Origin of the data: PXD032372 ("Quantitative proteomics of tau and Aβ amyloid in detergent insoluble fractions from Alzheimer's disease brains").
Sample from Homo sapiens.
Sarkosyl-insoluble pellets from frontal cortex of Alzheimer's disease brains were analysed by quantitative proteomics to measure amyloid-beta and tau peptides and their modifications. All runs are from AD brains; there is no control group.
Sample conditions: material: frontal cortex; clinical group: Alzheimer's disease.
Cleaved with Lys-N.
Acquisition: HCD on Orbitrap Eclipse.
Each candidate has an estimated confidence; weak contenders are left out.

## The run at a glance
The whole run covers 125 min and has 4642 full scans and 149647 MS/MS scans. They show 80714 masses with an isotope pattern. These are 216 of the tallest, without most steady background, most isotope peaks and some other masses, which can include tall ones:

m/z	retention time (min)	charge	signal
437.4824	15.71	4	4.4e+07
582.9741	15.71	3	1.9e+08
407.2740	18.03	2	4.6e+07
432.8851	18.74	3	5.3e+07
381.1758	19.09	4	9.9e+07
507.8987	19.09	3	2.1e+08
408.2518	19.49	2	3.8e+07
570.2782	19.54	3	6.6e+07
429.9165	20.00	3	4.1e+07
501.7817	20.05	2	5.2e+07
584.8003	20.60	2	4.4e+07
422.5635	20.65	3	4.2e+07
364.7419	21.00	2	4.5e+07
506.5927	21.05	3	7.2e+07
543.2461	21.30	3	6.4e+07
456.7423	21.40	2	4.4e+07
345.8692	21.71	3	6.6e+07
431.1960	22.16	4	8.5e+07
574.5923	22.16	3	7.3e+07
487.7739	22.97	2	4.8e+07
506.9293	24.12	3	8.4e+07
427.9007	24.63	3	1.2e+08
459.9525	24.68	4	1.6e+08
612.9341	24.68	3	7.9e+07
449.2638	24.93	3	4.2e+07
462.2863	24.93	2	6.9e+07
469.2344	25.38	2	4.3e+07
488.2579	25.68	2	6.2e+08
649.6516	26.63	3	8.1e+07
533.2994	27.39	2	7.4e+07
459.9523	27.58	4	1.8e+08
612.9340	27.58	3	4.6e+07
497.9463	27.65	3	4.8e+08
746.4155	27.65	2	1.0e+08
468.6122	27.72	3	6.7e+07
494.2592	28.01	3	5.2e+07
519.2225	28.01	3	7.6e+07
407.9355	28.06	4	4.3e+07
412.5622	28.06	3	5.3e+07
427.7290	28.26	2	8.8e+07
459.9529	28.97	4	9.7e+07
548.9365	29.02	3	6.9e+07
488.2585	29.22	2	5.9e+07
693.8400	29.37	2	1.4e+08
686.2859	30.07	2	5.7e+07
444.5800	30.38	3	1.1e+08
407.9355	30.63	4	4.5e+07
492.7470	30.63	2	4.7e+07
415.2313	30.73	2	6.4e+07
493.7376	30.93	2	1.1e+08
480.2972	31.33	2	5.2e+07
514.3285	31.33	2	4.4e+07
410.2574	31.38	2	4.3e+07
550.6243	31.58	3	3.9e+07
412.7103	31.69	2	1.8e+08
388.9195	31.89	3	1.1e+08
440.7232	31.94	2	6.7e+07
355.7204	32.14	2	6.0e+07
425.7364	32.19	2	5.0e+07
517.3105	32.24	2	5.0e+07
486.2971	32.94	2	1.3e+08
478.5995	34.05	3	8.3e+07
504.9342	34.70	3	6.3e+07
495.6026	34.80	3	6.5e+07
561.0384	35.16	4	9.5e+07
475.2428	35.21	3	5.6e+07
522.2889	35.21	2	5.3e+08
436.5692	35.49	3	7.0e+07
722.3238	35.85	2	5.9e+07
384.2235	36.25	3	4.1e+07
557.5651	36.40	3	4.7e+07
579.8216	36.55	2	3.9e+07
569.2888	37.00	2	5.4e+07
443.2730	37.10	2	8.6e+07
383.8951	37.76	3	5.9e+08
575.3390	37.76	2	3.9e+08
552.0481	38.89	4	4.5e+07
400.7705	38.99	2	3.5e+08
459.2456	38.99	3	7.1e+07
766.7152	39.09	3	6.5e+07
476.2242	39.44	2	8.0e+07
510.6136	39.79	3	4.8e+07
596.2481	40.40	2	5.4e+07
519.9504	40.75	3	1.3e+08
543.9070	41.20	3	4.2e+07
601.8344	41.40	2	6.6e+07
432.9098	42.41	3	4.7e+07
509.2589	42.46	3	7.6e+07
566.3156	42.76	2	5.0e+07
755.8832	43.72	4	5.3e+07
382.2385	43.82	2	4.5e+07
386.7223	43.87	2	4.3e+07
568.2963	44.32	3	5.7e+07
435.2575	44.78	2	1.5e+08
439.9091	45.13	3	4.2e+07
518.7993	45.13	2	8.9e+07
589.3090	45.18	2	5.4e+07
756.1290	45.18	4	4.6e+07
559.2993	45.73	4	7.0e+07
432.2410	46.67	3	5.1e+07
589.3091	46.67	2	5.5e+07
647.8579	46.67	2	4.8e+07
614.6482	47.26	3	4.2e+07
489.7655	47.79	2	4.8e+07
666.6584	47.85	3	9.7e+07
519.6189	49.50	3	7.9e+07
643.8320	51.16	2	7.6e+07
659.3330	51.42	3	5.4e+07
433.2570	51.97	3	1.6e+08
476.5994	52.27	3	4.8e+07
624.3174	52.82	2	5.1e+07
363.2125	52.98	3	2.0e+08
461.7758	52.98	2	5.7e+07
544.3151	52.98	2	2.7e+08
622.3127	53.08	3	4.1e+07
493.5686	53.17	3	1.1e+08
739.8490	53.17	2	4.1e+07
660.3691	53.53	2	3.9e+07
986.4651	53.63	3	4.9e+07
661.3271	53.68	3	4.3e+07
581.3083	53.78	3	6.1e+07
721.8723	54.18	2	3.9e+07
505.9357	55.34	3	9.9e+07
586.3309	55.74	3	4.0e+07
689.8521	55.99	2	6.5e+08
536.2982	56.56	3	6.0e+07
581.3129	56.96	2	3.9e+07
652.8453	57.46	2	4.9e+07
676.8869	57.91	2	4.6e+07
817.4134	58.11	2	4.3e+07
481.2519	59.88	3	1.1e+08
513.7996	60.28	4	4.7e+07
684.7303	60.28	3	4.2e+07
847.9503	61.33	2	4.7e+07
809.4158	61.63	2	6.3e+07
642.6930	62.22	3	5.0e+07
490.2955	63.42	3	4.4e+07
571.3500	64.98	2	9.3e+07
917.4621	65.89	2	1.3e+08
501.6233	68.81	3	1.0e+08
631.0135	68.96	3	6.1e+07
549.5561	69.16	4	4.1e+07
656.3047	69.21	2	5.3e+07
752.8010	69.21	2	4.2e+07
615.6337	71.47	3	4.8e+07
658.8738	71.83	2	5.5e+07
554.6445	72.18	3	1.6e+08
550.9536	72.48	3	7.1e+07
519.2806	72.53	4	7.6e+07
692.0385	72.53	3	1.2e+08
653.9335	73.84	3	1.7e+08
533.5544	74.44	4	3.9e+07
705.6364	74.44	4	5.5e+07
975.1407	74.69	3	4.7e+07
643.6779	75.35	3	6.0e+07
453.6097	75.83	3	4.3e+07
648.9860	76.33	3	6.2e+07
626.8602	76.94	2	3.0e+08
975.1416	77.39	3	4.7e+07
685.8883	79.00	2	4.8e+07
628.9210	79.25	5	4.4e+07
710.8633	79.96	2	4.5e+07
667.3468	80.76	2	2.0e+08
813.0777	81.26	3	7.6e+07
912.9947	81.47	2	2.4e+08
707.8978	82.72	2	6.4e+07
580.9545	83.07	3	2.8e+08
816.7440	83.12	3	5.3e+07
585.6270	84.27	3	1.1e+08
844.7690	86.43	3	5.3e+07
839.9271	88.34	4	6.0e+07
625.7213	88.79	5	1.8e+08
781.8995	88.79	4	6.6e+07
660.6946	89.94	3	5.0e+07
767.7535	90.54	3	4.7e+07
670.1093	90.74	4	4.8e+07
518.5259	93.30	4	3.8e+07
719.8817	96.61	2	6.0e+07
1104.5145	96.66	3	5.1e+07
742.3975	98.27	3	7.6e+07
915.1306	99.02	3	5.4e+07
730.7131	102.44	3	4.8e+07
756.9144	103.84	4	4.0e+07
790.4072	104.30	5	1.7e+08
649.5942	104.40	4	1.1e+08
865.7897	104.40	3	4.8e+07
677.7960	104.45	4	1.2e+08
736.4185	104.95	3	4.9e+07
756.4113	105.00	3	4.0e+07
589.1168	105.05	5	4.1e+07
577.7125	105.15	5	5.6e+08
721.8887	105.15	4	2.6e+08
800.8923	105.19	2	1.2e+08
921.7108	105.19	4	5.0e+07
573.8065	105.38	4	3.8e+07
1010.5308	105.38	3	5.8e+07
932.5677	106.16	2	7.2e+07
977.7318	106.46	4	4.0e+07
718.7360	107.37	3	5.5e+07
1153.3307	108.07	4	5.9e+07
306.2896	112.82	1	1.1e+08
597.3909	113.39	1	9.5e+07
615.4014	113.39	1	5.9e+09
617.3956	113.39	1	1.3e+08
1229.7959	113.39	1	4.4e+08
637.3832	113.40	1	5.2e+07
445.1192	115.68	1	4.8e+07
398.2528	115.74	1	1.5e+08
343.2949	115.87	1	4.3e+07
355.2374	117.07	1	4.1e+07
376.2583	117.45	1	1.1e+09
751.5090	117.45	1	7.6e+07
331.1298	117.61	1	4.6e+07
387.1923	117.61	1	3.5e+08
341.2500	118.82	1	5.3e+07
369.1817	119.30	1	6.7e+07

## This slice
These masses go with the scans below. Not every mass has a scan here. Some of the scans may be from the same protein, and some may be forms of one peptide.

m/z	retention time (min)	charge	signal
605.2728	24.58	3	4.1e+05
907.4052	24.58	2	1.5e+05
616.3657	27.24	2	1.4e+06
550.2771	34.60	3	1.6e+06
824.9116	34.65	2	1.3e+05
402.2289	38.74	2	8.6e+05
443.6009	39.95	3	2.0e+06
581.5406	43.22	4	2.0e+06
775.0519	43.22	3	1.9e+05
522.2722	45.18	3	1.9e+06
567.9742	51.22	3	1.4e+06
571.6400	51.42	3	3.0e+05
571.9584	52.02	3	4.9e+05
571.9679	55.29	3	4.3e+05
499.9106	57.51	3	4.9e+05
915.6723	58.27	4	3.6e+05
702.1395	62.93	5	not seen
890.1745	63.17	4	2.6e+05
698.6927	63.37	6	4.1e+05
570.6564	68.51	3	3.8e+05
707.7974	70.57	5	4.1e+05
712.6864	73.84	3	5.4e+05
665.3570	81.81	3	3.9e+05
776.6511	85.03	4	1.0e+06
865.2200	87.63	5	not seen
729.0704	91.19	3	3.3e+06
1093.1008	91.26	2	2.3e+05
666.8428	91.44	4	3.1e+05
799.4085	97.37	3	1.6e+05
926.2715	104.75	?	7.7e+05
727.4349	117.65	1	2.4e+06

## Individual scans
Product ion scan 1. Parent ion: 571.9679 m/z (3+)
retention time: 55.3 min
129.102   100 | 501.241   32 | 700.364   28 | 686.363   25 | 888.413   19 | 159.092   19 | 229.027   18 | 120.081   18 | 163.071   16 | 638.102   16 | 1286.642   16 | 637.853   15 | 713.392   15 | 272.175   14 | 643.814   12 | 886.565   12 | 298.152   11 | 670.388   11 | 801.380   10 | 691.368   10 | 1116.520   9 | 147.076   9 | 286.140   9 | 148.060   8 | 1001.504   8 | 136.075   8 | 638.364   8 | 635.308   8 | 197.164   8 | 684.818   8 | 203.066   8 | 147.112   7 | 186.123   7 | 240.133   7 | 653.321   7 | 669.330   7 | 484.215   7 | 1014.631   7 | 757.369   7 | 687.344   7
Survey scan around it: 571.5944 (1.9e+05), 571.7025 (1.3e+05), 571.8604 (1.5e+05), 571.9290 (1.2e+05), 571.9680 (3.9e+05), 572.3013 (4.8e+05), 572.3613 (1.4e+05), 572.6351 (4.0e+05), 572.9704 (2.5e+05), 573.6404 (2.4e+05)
Fragment annotation: 501.241: y4, 686.363: y6 +GK, 801.380: y7 +N(deam), 888.413: y8 +S, 1001.504: y9 +L, 1116.520: y10 +D, 1286.642: y12 +GL, 643.814: y12++, 700.364: y13++ +I, 713.392: b6, 484.215: y4-NH3, 669.330: y6-NH3, 635.308: y12-NH3++, 691.368: y13-H2O++, 298.152: b2-NH3, 186.123: internal GK, 203.066: internal SN(deam), 286.140: internal GLD, 159.092: imm(W)
Match: KWIGLDLSN(deam)GKPRDN
Posterior probability: 0.98

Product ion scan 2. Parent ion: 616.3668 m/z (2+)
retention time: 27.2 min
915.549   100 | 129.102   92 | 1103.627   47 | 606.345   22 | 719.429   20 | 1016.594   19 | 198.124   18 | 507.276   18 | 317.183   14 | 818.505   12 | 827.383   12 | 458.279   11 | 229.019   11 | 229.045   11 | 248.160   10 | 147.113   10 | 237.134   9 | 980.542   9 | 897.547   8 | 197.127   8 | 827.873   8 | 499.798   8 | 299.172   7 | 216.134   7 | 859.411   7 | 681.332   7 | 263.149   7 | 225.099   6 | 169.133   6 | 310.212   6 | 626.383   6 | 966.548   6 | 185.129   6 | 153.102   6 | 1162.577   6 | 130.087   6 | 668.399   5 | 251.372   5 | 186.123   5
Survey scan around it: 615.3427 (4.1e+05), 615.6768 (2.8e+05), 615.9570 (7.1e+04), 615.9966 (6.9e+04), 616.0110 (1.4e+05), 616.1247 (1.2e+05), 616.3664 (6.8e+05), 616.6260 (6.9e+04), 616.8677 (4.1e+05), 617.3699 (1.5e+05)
Fragment annotation: 147.113: y1 +K, 248.160: y2 +T, 507.276: y5 +SAT, 606.345: y6 +V, 719.429: y7 +I, 818.505: y8 +V, 915.549: y9 +P, 458.279: y9++, 1016.594: y10 +T, 1103.627: y11 +S, 216.134: b2 +KS, 317.183: b3 +T, 626.383: b6 +PVI, 129.102: y1-H2O, 130.087: y1-NH3, 897.547: y9-H2O, 499.798: y10-H2O++, 198.124: b2-H2O, 299.172: b3-H2O, 169.133: internal PV-CO, 197.127: internal PV, 310.212: internal PVI
Match: KSTPVIVSATTK
Posterior probability: 0.99

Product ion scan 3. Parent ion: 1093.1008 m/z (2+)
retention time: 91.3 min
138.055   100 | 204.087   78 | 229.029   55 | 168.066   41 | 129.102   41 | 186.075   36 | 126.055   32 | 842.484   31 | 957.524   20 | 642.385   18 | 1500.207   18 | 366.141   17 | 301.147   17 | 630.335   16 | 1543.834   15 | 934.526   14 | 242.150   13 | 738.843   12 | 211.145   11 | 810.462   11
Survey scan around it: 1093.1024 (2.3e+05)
Fragment annotation: 642.385: y6, 630.335: b6, 842.484: b8 +LV, 957.524: b9 +D, 1543.834: b14, 301.147: y3-H2O
Match: KISDSVLVDIKDTEPLIQTA
Posterior probability: 0.60

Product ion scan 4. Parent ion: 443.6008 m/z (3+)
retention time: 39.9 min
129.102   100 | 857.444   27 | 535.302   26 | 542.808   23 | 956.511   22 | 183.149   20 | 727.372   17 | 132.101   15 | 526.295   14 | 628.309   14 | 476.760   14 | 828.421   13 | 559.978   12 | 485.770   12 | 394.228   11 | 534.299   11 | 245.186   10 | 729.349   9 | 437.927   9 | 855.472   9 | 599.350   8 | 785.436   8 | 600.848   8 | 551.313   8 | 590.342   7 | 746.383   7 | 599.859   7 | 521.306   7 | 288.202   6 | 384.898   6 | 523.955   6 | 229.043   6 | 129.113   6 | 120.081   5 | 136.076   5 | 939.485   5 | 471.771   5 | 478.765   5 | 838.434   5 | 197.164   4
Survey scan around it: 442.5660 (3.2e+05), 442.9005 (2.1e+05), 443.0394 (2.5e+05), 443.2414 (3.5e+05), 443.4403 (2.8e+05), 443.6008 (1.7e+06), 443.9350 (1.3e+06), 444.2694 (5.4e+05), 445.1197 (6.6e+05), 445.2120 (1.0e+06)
Fragment annotation: 132.101: y1 +I, 245.186: y2 +L, 551.313: y10++, 600.848: y11++ +V, 855.472: b8, 956.511: b9 +T, 478.765: b9++, 542.808: b10++ +K, 599.350: b11++ +L, 838.434: b8-NH3, 939.485: b9-NH3, 534.299: b10-NH3++, 590.342: b11-H2O++, 437.927: precursor-NH3+++, 129.113: imm(R)
Match: KVGGRLEDTKLI
Posterior probability: 0.99

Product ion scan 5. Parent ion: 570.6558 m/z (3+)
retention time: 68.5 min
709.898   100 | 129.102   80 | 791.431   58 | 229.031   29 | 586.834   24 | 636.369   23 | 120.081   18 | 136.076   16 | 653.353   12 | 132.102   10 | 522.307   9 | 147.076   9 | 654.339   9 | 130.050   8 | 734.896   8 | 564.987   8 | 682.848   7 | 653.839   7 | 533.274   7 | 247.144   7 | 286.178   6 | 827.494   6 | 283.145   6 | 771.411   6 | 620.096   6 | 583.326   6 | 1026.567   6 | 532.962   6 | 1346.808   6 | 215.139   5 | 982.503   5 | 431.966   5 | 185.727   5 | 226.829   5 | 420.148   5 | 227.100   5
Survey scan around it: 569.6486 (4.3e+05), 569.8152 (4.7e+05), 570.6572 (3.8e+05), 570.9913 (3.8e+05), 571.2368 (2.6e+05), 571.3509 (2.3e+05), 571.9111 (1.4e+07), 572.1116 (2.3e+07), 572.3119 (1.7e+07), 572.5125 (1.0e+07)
Fragment annotation: 132.102: y1 +L, 522.307: y10++, 586.834: y11++ +E, 636.369: y12++ +V, 709.898: y13++ +F, 791.431: y14++ +Y, 827.494: y7-NH3, 653.353: b12-H2O++, 653.839: b12-NH3++, 564.987: precursor-NH3+++, 247.144: internal FV, 120.081: imm(F), 136.076: imm(Y), 654.339: b12-NH3++ 13C
Match: KYFVEAGAMAVRRVL
Posterior probability: 0.90

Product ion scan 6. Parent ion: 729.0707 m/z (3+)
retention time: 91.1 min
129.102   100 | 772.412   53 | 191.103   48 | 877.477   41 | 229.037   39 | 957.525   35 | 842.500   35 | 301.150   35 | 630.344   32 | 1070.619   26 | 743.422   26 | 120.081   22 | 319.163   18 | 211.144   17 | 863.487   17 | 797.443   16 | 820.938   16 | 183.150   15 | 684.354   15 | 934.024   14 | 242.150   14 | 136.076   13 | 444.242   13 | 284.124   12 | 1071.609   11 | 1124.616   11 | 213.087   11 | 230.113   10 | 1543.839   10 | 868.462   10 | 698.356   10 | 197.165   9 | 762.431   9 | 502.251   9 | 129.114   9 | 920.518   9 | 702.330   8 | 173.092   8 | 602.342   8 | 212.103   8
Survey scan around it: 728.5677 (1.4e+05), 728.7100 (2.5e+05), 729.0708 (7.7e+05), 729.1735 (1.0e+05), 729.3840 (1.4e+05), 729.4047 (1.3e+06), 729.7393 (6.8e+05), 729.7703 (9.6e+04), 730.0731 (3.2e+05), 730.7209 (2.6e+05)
Fragment annotation: 191.103: y2 +TA, 319.163: y3 +Q, 444.242: b4, 630.344: b6 +SV, 743.422: b7 +L, 842.500: b8 +V, 957.525: b9 +D, 1070.619: b10 +I, 1543.839: b14, 772.412: b14++, 820.938: b15++ +P, 877.477: b16++ +L, 934.024: b17++ +I, 173.092: y2-H2O, 301.150: y3-H2O, 868.462: b16-H2O++, 183.150: internal PL-CO, 211.144: internal PL, 212.103: internal QT-H2O, 230.113: internal QT, 242.150: internal IQ
Match: KISDSVLVDIKDTEPLIQTA
Posterior probability: 0.99

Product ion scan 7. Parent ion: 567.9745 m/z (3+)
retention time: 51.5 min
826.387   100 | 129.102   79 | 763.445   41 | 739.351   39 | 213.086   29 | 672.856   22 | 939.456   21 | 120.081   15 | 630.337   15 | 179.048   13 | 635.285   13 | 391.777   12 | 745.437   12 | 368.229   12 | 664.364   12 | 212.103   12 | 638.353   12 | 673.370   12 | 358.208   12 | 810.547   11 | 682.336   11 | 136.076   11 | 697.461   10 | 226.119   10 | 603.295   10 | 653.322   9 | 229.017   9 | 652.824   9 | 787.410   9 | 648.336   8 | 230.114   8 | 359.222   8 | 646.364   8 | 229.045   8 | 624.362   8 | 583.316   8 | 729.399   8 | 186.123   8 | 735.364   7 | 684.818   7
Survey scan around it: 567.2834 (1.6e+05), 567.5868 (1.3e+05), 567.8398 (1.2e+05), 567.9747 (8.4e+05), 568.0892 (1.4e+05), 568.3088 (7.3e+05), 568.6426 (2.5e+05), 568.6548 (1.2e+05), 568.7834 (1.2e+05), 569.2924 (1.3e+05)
Fragment annotation: 179.048: y1 +C(cam), 682.336: y5, 739.351: y6 +G, 826.387: y7 +S, 787.410: y14++, 763.445: b7, 646.364: b6-H2O, 745.437: b7-H2O, 583.316: b11-H2O++, 136.076: imm(Y)
Match: KIHPTSVISGYRLAC(cam)
Posterior probability: 0.90

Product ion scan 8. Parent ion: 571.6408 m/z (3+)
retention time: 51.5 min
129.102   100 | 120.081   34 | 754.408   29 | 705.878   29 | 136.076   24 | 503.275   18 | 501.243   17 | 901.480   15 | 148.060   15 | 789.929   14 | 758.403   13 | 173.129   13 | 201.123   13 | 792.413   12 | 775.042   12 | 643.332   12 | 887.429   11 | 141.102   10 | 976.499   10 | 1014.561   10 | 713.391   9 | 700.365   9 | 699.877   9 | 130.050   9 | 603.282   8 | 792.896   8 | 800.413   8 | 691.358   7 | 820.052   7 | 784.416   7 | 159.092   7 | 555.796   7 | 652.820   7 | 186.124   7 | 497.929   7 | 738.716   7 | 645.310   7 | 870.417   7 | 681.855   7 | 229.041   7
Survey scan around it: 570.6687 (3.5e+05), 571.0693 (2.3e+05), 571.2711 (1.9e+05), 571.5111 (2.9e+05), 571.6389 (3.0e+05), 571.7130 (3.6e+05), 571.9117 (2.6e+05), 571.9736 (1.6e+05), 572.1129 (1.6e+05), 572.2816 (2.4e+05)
Compared with scan 1, the neutral mass is about 0.98 Da lighter. Recurring here: that scan's b6 and y4. Shifted by that mass, divided by the ion's charge: scan 1's y7 to 800.413, y8 to 887.429, y12++ to 643.332, y13++ to 699.877.
Fragment annotation: 501.243: y4, 800.413: y7 +NGK, 887.429: y8 +S, 643.332: y12++, 699.877: y13++ +I, 792.896: y14++ +W, 713.391: b6, 870.417: y8-NH3, 691.358: y13-NH3++, 159.092: imm(W)
Match: KWIGLDLSNGKPRDN
Posterior probability: 0.99

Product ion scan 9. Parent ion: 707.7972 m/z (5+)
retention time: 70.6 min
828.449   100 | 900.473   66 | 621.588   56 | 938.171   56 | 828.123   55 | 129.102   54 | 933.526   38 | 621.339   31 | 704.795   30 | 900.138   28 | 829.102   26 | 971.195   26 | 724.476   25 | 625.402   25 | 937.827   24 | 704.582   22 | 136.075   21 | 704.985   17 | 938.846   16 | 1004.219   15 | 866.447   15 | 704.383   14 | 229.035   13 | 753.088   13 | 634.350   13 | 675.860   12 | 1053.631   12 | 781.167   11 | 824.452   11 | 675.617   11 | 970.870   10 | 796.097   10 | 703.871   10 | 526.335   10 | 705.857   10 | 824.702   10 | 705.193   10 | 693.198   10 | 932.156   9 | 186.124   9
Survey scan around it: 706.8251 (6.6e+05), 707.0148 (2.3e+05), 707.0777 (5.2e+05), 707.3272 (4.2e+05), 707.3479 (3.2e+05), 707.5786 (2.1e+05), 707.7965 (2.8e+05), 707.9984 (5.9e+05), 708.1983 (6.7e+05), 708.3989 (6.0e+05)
Fragment annotation: 828.123: y20+++, 866.447: y21+++ +D, 900.138: y22+++ +T, 937.827: y23+++ +I, 970.870: y24+++ +V, 526.335: b5, 625.402: b6 +V, 724.476: b7 +V, 1053.631: b10 +ITD, 704.383: precursor-NH3^5, 704.582: precursor-NH3^5 13C, 900.473: y22+++ 13C
Match: KLGVQVVITDPEKLDQIRQRESDITKERIQ
Posterior probability: 0.60

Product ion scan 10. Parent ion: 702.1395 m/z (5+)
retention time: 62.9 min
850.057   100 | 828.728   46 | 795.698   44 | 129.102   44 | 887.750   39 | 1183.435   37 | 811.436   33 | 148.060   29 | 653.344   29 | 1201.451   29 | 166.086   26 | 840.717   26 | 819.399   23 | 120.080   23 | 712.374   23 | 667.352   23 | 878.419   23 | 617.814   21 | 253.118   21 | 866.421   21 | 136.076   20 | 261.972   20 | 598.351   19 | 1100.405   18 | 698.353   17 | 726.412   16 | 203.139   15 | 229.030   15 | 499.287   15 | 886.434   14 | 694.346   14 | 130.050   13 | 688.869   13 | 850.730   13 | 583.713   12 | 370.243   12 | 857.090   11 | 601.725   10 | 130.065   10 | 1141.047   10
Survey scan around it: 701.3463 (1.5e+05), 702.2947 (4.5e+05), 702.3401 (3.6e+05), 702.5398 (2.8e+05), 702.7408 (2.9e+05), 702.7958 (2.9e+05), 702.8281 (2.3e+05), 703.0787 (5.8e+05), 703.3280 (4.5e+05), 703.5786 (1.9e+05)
Fragment annotation: 166.086: y1 +F, 253.118: y2 +S, 1141.047: y21++, 370.243: b4, 499.287: b5 +E, 598.351: b6 +V, 726.412: b7 +Q, 120.080: imm(F)
Match: KGLAEVQQDGEAEEGATSDGEKKREGVTPWASF
Posterior probability: 0.60

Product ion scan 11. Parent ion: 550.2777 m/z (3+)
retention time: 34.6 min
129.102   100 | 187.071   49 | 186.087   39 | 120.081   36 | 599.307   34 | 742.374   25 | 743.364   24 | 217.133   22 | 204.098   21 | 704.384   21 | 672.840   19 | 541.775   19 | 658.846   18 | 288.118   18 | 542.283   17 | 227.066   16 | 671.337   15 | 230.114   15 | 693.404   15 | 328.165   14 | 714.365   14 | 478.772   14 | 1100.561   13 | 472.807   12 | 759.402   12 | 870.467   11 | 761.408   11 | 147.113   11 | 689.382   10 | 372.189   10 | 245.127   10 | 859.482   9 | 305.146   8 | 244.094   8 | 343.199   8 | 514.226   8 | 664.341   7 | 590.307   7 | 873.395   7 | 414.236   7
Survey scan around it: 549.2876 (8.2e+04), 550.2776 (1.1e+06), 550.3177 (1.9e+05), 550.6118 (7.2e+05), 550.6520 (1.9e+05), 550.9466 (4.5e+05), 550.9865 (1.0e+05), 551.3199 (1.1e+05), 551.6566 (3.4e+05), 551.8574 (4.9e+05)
Fragment annotation: 204.098: y2 +QG, 305.146: y3 +T, 343.199: b3 +KVD, 414.236: b4 +A, 671.337: b6 +QE, 742.374: b7 +A, 870.467: b8 +K, 1100.561: b10 +TE, 599.307: b11++ +P, 672.840: b12++ +F, 186.087: y2-H2O, 187.071: y2-NH3, 288.118: y3-NH3, 541.775: b10-H2O++, 590.307: b11-H2O++, 714.365: b13-H2O++, 217.133: internal PF-CO, 230.114: internal TQ, 245.127: internal PF, 120.081: imm(F)
Match: KVDAQEAKTEPFTQG
Posterior probability: 0.99

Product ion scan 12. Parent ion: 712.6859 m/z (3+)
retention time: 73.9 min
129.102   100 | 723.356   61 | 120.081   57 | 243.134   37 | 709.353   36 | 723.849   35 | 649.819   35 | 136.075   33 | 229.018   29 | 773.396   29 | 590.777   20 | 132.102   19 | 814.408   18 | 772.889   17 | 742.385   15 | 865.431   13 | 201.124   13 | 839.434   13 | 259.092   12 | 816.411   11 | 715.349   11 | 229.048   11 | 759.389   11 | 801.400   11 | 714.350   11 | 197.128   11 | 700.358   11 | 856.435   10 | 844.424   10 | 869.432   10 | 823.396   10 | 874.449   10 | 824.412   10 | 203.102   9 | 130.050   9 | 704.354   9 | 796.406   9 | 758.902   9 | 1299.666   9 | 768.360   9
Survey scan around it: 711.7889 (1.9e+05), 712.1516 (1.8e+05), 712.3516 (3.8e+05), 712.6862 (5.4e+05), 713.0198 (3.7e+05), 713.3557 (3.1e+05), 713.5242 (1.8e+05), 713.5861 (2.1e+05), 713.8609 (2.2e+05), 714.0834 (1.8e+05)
Fragment annotation: 132.102: y1 +L, 649.819: b12++, 723.356: b13++ +F, 772.889: b14++ +V, 243.134: y2-H2O, 714.350: b13-H2O++, 814.408: b15-H2O++, 865.431: b16-NH3++, 120.081: imm(F), 773.396: b14++ 13C
Match: KIVDRIDNDGDGFVTTEEL
Posterior probability: 0.60

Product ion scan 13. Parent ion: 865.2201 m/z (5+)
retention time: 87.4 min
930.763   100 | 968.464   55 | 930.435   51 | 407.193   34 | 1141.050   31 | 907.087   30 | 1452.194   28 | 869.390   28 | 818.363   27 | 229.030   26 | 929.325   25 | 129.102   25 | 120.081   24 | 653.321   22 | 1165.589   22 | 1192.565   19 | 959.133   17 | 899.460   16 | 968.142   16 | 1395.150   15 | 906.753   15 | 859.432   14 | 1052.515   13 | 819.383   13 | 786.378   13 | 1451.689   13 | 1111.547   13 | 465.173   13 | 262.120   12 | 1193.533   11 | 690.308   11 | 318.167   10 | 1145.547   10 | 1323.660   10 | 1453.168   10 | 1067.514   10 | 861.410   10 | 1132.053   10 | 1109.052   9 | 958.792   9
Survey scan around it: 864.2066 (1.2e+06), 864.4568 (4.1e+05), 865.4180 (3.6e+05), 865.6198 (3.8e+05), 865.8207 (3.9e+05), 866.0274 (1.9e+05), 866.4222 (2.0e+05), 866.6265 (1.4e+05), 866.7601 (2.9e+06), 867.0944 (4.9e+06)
Fragment annotation: 1323.660: y12, 129.102: b2++ +KK, 869.390: b14++, 906.753: b23+++, 1395.150: b24++ +A, 930.435: b24+++, 1451.689: b25++ +I, 968.142: b25+++, 899.460: y8-H2O, 1111.547: y10-H2O, 407.193: internal PPPD, 120.081: imm(F), 907.087: b23+++ 13C, 930.763: b24+++ 13C, 1452.194: b25++ 13C
Match: KKFYDANYDGKEYDPVEARQGQDAIPPPDPGEQIFNLP
Posterior probability: 0.60

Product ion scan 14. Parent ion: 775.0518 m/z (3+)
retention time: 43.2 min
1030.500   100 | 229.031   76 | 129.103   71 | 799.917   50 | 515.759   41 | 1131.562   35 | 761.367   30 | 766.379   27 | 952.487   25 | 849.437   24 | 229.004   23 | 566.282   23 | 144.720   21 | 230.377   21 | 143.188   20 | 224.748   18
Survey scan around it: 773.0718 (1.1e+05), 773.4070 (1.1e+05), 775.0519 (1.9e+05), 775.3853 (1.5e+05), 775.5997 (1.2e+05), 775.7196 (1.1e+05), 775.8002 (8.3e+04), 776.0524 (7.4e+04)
Fragment annotation: 1030.500: y9, 515.759: y9++, 1131.562: y10 +T, 566.282: y10++
Match: KEDSKTFDQLTPDESKERLG
Posterior probability: 0.60

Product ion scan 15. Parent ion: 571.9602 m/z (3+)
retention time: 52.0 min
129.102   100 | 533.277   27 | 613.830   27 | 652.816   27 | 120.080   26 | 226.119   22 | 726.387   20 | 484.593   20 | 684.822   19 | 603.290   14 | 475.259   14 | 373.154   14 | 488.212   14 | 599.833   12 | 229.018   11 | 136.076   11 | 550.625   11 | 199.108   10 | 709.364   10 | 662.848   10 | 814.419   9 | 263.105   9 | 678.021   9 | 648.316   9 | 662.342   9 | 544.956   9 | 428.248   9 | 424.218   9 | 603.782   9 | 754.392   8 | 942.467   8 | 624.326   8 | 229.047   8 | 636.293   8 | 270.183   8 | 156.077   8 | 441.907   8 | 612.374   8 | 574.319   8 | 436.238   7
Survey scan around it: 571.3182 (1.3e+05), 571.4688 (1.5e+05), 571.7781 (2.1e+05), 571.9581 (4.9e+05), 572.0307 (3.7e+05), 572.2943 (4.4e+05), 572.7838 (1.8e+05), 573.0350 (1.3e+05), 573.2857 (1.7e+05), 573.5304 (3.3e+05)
Fragment annotation: 263.105: y2 +M(ox)P, 488.212: y4 +PQ, 612.374: b6, 428.248: b8++ +KD, 613.830: b11++ +FSH, 726.387: b13++ +PQ, 199.108: y2-CH4SO, 373.154: y3-H2O, 424.218: y4-CH4SO, 550.625: precursor-CH4SO+++, 120.080: imm(F)
Match: KGVIVDKDFSHPQM(ox)P
Posterior probability: 0.90

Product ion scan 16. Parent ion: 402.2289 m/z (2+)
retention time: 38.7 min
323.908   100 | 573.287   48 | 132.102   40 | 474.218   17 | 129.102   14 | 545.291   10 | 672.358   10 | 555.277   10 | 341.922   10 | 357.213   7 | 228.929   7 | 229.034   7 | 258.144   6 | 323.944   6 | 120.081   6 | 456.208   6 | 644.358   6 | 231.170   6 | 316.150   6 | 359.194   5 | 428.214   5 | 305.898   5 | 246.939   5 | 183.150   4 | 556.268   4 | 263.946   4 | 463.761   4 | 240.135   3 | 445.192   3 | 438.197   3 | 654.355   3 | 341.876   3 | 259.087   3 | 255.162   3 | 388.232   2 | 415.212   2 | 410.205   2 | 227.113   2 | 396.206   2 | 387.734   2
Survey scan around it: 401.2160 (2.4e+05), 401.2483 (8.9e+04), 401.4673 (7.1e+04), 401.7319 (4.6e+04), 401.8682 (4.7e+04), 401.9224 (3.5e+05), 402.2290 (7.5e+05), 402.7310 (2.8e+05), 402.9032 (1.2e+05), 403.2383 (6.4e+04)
Fragment annotation: 132.102: y1 +L, 231.170: y2 +V, 258.144: b2 +KE, 359.194: b3 +T, 474.218: b4 +D, 573.287: b5 +V, 672.358: b6 +V, 240.135: b2-H2O, 456.208: b4-H2O, 555.277: b5-H2O, 545.291: a5, 644.358: a6, 316.150: internal TDV, 445.192: internal ETDV
Match: KETDVVL
Posterior probability: 0.95

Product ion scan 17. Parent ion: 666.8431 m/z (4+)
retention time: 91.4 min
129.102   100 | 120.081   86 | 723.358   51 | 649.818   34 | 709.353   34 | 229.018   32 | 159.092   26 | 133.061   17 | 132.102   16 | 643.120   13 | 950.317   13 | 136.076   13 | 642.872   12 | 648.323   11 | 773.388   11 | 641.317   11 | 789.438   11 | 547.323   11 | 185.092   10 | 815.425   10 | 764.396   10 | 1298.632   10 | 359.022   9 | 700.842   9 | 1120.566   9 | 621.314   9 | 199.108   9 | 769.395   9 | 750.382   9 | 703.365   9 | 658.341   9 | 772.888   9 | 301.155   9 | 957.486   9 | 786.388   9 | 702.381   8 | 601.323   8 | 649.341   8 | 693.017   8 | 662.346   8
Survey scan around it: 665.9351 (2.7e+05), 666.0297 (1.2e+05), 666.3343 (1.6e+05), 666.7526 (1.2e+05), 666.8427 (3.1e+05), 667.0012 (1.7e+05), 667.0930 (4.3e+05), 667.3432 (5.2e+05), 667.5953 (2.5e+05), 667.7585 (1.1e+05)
Fragment annotation: 132.102: y1 +I, 547.323: y4 +KTW, 621.314: b11++, 1298.632: b12 +G, 649.818: b12++, 723.358: b13++ +F, 772.888: b14++ +V, 601.323: y10-H2O++, 703.365: y12-H2O++, 662.346: precursor-H2O++++, 120.081: imm(F), 159.092: imm(W), 773.388: b14++ 13C
Match: KIVDRIDNDGDGFVTTEELKTWI
Posterior probability: 0.90

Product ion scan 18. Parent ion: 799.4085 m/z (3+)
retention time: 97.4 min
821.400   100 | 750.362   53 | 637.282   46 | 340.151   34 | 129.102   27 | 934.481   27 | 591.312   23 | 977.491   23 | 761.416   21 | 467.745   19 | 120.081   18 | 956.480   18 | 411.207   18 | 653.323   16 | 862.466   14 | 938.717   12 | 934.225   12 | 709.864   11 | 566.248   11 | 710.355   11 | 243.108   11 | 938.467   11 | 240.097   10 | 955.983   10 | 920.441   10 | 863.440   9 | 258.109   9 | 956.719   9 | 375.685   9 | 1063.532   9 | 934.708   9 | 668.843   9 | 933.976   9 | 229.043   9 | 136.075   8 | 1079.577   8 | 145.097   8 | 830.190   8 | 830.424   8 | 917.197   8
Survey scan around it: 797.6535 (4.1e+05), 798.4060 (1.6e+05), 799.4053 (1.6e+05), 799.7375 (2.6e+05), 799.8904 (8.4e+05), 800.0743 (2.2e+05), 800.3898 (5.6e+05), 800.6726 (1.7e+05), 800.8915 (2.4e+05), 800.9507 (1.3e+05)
Fragment annotation: 591.312: y5, 761.416: y7 +GI, 862.466: y8 +T, 977.491: y9 +D, 863.440: b7, 920.441: b8 +G, 710.355: b13++, 120.081: imm(F)
Match: KDVPFFEGLEGSIDTGITVSRE
Posterior probability: 0.90

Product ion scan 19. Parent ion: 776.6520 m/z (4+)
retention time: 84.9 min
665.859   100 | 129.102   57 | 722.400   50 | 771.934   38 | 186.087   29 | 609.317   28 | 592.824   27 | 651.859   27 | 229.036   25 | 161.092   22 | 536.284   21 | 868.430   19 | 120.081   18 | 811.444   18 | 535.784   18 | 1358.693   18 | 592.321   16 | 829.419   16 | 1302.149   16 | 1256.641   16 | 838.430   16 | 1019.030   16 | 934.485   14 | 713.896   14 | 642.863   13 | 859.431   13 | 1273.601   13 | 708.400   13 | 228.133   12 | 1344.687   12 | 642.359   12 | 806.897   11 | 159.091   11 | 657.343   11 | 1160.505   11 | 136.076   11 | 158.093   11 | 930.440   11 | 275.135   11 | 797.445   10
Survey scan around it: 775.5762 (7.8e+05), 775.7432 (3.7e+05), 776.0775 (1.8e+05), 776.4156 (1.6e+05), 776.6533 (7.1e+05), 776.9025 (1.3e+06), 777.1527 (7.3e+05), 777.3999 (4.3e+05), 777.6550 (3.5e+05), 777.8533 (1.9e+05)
Fragment annotation: 161.092: y2 +AA, 275.135: y3 +N, 609.317: b10++, 665.859: b11++ +L, 722.400: b12++ +I, 771.934: b13++ +V, 1302.149: b22++, 868.430: b22+++, 1358.693: b23++ +L, 657.343: b11-NH3++, 713.896: b12-NH3++, 158.093: internal NA-CO, 186.087: internal NA, 228.133: internal IN, 136.076: imm(Y)
Match: KEAVRYINENLIVNTDELGRDC(cam)LINAA
Posterior probability: 0.90

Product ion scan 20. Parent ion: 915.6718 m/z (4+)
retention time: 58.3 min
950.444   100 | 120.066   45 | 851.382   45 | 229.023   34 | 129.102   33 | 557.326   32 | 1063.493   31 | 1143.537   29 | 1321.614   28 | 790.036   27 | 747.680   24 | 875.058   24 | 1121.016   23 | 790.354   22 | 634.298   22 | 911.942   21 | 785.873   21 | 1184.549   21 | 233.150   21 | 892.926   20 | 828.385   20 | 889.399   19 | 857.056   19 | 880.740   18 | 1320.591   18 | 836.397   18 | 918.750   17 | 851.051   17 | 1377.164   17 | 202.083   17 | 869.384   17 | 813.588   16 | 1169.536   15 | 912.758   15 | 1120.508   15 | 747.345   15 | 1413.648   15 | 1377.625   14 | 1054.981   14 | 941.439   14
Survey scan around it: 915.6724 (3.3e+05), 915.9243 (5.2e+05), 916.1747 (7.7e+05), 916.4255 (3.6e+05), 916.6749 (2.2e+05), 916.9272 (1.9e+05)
Fragment annotation: 120.066: y1 +T, 233.150: y2 +L, 557.326: b5, 785.873: b14++, 892.926: b16++ +VD, 950.444: b17++ +D, 1063.493: b19++ +PE, 1120.508: b20++ +N, 747.345: b20+++, 1184.549: b21++ +Q, 790.036: b21+++, 857.056: b23+++ +NS, 1320.591: b24++ +A, 880.740: b24+++, 1377.164: b25++ +L, 889.399: y10-H2O, 941.439: b17-H2O++, 1054.981: b19-NH3++, 202.083: internal NS, 747.680: b20+++ 13C, 1121.016: b20++ 13C
Match: KSLVEPKEDEKGDDVDDPENQNSALADTDASGGLT
Posterior probability: 0.90

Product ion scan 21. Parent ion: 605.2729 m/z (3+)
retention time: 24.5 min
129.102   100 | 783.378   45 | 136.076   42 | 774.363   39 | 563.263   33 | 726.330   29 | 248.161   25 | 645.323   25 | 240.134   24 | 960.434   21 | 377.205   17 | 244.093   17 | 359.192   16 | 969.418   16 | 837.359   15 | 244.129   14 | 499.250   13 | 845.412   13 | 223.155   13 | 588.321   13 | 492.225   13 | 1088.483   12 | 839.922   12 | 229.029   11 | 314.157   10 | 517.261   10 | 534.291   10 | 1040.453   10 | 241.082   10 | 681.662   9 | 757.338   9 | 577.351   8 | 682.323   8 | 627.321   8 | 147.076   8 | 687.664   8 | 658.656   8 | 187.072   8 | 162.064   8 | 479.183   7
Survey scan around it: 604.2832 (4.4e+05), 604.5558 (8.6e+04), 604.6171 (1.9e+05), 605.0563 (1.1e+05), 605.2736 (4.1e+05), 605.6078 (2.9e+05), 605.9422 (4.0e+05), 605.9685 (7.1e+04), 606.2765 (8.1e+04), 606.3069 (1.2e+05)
Fragment annotation: 248.161: y2 +KT, 377.205: y3 +E, 492.225: y4 +D, 563.263: y5 +A, 726.330: y6 +Y, 969.418: y8 +DQ, 1040.453: y9 +A, 359.192: b3 +KTE, 517.261: b5 +GT, 645.323: b6 +Q, 774.363: b7 +E, 960.434: b9 +AD, 1088.483: b10 +Q, 837.359: y7-NH3, 499.250: b5-H2O, 314.157: b6-H2O++, 757.338: b7-NH3, 187.072: internal EG, 244.093: internal DQ, 136.076: imm(Y)
Match: KTEGTQEADQYADEKT
Posterior probability: 0.99

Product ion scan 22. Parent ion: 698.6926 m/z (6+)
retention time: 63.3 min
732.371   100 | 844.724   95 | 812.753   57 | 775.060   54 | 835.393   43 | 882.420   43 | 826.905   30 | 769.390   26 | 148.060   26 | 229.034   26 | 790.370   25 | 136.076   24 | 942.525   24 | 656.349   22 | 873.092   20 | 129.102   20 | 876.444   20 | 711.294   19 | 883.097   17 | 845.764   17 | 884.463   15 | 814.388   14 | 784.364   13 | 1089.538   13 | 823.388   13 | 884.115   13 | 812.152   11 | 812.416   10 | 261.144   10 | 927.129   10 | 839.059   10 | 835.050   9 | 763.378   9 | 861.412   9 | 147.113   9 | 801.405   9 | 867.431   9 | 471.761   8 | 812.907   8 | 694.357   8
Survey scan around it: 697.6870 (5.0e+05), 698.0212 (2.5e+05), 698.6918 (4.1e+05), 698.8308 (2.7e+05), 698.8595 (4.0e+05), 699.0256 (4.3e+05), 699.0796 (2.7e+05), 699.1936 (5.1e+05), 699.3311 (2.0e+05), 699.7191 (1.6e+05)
Fragment annotation: 147.113: y1 +K, 732.371: y20+++, 775.060: y21+++ +Q, 812.753: y22+++ +L, 845.764: y23+++ +V, 884.115: y24+++ +D, 927.129: y25+++ +E, 942.525: b8, 471.761: b8++, 656.349: b13++, 769.390: b15++ +PE, 826.905: b16++ +D, 876.444: b17++ +V, 129.102: y1-H2O, 1089.538: y20-NH3++, 812.416: b7-NH3, 867.431: b17-H2O++
Match: KVKEESQLPGTGGPEDVLQPVQRAEAERPEEQAEASGLK
Posterior probability: 0.60

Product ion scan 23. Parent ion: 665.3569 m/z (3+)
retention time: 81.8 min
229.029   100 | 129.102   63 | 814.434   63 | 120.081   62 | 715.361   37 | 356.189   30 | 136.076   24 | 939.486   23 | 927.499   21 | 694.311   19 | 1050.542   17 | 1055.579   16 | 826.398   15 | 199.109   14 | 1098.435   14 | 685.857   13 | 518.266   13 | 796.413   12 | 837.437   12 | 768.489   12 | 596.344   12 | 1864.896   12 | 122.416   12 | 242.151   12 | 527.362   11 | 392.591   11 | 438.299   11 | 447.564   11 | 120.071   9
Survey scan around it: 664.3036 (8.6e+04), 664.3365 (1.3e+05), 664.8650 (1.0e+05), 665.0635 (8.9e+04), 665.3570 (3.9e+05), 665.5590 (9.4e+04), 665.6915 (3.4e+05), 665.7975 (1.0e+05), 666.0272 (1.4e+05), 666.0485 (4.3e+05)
Fragment annotation: 356.189: y3 +HSL, 826.398: y7, 939.486: y8 +L, 715.361: b6, 814.434: b7 +V, 927.499: b8 +I, 1055.579: b9 +Q, 796.413: b7-H2O
Match: KDLETQVIQLNEQVHSL
Posterior probability: 0.90

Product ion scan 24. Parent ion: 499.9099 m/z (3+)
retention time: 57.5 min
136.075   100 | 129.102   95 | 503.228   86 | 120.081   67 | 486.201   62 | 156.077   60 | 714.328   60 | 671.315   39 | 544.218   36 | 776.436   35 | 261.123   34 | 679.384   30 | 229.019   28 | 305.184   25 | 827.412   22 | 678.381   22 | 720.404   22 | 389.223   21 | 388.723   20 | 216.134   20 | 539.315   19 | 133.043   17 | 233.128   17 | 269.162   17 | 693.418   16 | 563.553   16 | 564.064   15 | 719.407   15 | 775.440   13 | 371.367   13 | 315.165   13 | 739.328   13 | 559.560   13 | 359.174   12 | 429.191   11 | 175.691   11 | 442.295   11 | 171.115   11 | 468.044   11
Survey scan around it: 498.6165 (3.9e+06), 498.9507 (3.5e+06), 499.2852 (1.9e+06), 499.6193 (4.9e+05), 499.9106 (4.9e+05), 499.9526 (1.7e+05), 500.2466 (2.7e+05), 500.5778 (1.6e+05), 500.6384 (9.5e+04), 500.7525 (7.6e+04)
Fragment annotation: 156.077: y1 +H, 269.162: y2 +L, 429.191: y3 +C(cam), 544.218: y4 +D, 714.328: y6 +GI, 827.412: y7 +L, 503.228: b4, 671.315: b6 +PA, 486.201: b4-NH3, 133.043: imm(C(cam))
Match: KEMNPALGIDC(cam)LH
Posterior probability: 0.99

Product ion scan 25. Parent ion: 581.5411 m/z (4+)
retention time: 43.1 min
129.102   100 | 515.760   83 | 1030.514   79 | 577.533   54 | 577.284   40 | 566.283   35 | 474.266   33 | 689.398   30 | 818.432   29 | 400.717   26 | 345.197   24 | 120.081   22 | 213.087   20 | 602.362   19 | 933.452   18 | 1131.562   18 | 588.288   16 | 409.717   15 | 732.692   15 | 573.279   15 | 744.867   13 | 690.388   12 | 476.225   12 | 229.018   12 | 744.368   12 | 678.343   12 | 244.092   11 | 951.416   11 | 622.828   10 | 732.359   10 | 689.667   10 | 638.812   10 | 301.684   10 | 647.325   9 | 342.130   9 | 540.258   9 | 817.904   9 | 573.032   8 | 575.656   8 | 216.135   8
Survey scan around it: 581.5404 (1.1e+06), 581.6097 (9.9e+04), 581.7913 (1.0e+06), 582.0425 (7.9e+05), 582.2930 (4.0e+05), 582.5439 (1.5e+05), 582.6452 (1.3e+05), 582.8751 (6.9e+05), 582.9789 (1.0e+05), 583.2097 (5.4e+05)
Fragment annotation: 474.266: y4, 602.362: y5 +K, 301.684: y5++, 689.398: y6 +S, 345.197: y6++, 818.432: y7 +E, 409.717: y7++, 933.452: y8 +D, 1030.514: y9 +P, 515.760: y9++, 1131.562: y10 +T, 566.283: y10++, 622.828: y11++ +L, 744.368: y13++ +DQ, 817.904: y14++ +F, 732.359: y19+++, 588.288: b5, 476.225: b8++ +TFD, 540.258: b9++ +Q, 647.325: b11++ +LT, 400.717: y7-H2O++, 678.343: y12-NH3++, 638.812: b11-NH3++, 577.284: precursor-NH3++++, 213.087: internal PD, 216.135: internal SK, 244.092: internal DQ, 342.130: internal PDE, 120.081: imm(F), 577.533: precursor-NH3++++ 13C, 732.692: y19+++ 13C, 744.867: y13++ 13C
Match: KEDSKTFDQLTPDESKERLG
Posterior probability: 0.99

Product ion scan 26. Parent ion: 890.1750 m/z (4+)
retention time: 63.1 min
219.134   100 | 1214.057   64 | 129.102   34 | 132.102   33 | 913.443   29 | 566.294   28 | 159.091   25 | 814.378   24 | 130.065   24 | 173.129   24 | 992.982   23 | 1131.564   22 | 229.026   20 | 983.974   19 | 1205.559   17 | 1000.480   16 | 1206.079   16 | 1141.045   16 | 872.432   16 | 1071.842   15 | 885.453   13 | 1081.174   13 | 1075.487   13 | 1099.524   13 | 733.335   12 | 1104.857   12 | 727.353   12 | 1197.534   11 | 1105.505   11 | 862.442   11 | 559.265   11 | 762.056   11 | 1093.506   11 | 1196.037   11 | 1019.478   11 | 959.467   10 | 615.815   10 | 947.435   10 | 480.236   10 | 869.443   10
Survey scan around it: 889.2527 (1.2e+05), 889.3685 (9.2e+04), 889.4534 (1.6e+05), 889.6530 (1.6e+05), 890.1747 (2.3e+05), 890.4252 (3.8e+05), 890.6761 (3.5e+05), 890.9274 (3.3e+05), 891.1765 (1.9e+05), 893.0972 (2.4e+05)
Fragment annotation: 132.102: y1 +I, 219.134: y2 +S, 1131.564: y10, 566.294: y10++, 959.467: b8, 480.236: b8++, 615.815: b11++ +SIA, 992.982: b19++, 1214.057: b23++, 983.974: b19-H2O++, 1205.559: b23-NH3++, 159.091: imm(W)
Match: KLEEKSEDSIAGSGVEHSTPDTEPGKEESWVSI
Posterior probability: 0.60

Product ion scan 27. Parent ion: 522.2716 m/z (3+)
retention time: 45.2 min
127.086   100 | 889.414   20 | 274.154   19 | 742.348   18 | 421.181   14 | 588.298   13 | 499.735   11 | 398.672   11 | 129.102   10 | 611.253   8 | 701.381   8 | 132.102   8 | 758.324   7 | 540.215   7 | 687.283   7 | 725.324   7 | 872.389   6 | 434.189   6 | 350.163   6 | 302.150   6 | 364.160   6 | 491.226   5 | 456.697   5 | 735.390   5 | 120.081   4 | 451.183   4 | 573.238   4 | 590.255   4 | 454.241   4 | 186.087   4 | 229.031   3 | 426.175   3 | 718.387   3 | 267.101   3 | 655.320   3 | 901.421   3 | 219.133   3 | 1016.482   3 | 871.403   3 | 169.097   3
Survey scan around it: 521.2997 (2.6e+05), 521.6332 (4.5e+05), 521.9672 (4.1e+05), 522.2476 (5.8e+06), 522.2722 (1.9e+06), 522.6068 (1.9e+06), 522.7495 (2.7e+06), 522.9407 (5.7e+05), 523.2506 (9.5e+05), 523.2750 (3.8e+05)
Fragment annotation: 132.102: y1 +L, 219.133: y2 +S, 735.390: y7, 588.298: b6, 701.381: b7 +L, 1016.482: b10 +EGE, 169.097: b2-NH3
Match: KGLSSDLEGEKTTSL
Posterior probability: 0.90

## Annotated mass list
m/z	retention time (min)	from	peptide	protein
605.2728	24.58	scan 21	KTEGTQEADQYADEKT	AKAP12
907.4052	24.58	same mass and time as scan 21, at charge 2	KTEGTQEADQYADEKT	AKAP12
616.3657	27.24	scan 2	KSTPVIVSATTK	AKAP12
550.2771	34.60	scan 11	KVDAQEAKTEPFTQG	AKAP12
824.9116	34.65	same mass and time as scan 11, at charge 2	KVDAQEAKTEPFTQG	AKAP12
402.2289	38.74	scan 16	KETDVVL	AKAP12
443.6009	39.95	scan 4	KVGGRLEDTKLI	CCT5
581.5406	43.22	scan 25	KEDSKTFDQLTPDESKERLG	RCN1
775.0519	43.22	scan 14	KEDSKTFDQLTPDESKERLG (uncertain)	RCN1, if the peptide is right
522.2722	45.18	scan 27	KGLSSDLEGEKTTSL	AKAP12
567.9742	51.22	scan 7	KIHPTSVISGYRLAC(cam)	TCP1
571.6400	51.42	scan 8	KWIGLDLSNGKPRDN	TCP1
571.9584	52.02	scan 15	KGVIVDKDFSHPQM(ox)P	CCT5
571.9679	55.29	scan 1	KWIGLDLSN(deam)GKPRDN	TCP1
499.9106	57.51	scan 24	KEMNPALGIDC(cam)LH	CCT5
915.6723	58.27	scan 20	KSLVEPKEDEKGDDVDDPENQNSALADTDASGGLT	AKAP12
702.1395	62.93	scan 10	KGLAEVQQDGEAEEGATSDGEKKREGVTPWASF (uncertain)	AKAP12, if the peptide is right
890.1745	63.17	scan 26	KLEEKSEDSIAGSGVEHSTPDTEPGKEESWVSI (uncertain)	AKAP12, if the peptide is right
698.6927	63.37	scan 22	KVKEESQLPGTGGPEDVLQPVQRAEAERPEEQAEASGLK (uncertain)	AKAP12, if the peptide is right
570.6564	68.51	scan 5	KYFVEAGAMAVRRVL	TCP1
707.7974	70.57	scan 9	KLGVQVVITDPEKLDQIRQRESDITKERIQ (uncertain)	TCP1, if the peptide is right
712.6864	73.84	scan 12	KIVDRIDNDGDGFVTTEEL (uncertain)	RCN1, if the peptide is right
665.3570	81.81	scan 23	KDLETQVIQLNEQVHSL	MAPRE2
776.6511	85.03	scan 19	KEAVRYINENLIVNTDELGRDC(cam)LINAA	TCP1
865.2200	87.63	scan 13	KKFYDANYDGKEYDPVEARQGQDAIPPPDPGEQIFNLP (uncertain)	MAPRE2, if the peptide is right
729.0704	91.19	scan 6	KISDSVLVDIKDTEPLIQTA	CCT5
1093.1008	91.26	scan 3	KISDSVLVDIKDTEPLIQTA (uncertain)	CCT5, if the peptide is right
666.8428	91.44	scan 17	KIVDRIDNDGDGFVTTEELKTWI	RCN1
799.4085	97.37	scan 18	KDVPFFEGLEGSIDTGITVSRE	AKAP12
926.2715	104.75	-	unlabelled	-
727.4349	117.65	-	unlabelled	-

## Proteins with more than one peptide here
- Scans 1, 5, 7, 8 and 19: 4 peptides of T-complex protein 1 subunit alpha (TCP1, P17987). These scans cover residues 111-152, 298-312 and 484-498 of its 556 residues. Scan 9 may belong here too.
- Scans 2, 11, 16, 18, 20, 21 and 27: 7 peptides of A-kinase anchor protein 12 (AKAP12, Q02952). These scans cover residues 1088-1109, 1260-1297, 1482-1508 and 1690-1724 of its 1782 residues. Scans 10, 22 and 26 may belong here too.
- Scans 4, 6, 15 and 24: 4 peptides of T-complex protein 1 subunit epsilon (CCT5, P48643). These scans cover residues 150-169, 214-240 and 483-495 of its 541 residues. Scan 3 may belong here too.
- Scans 17 and 25: 2 peptides of Reticulocalbin-1 (RCN1, Q15293). These scans cover residues 66-108 of its 331 residues. Scans 12 and 14 may belong here too.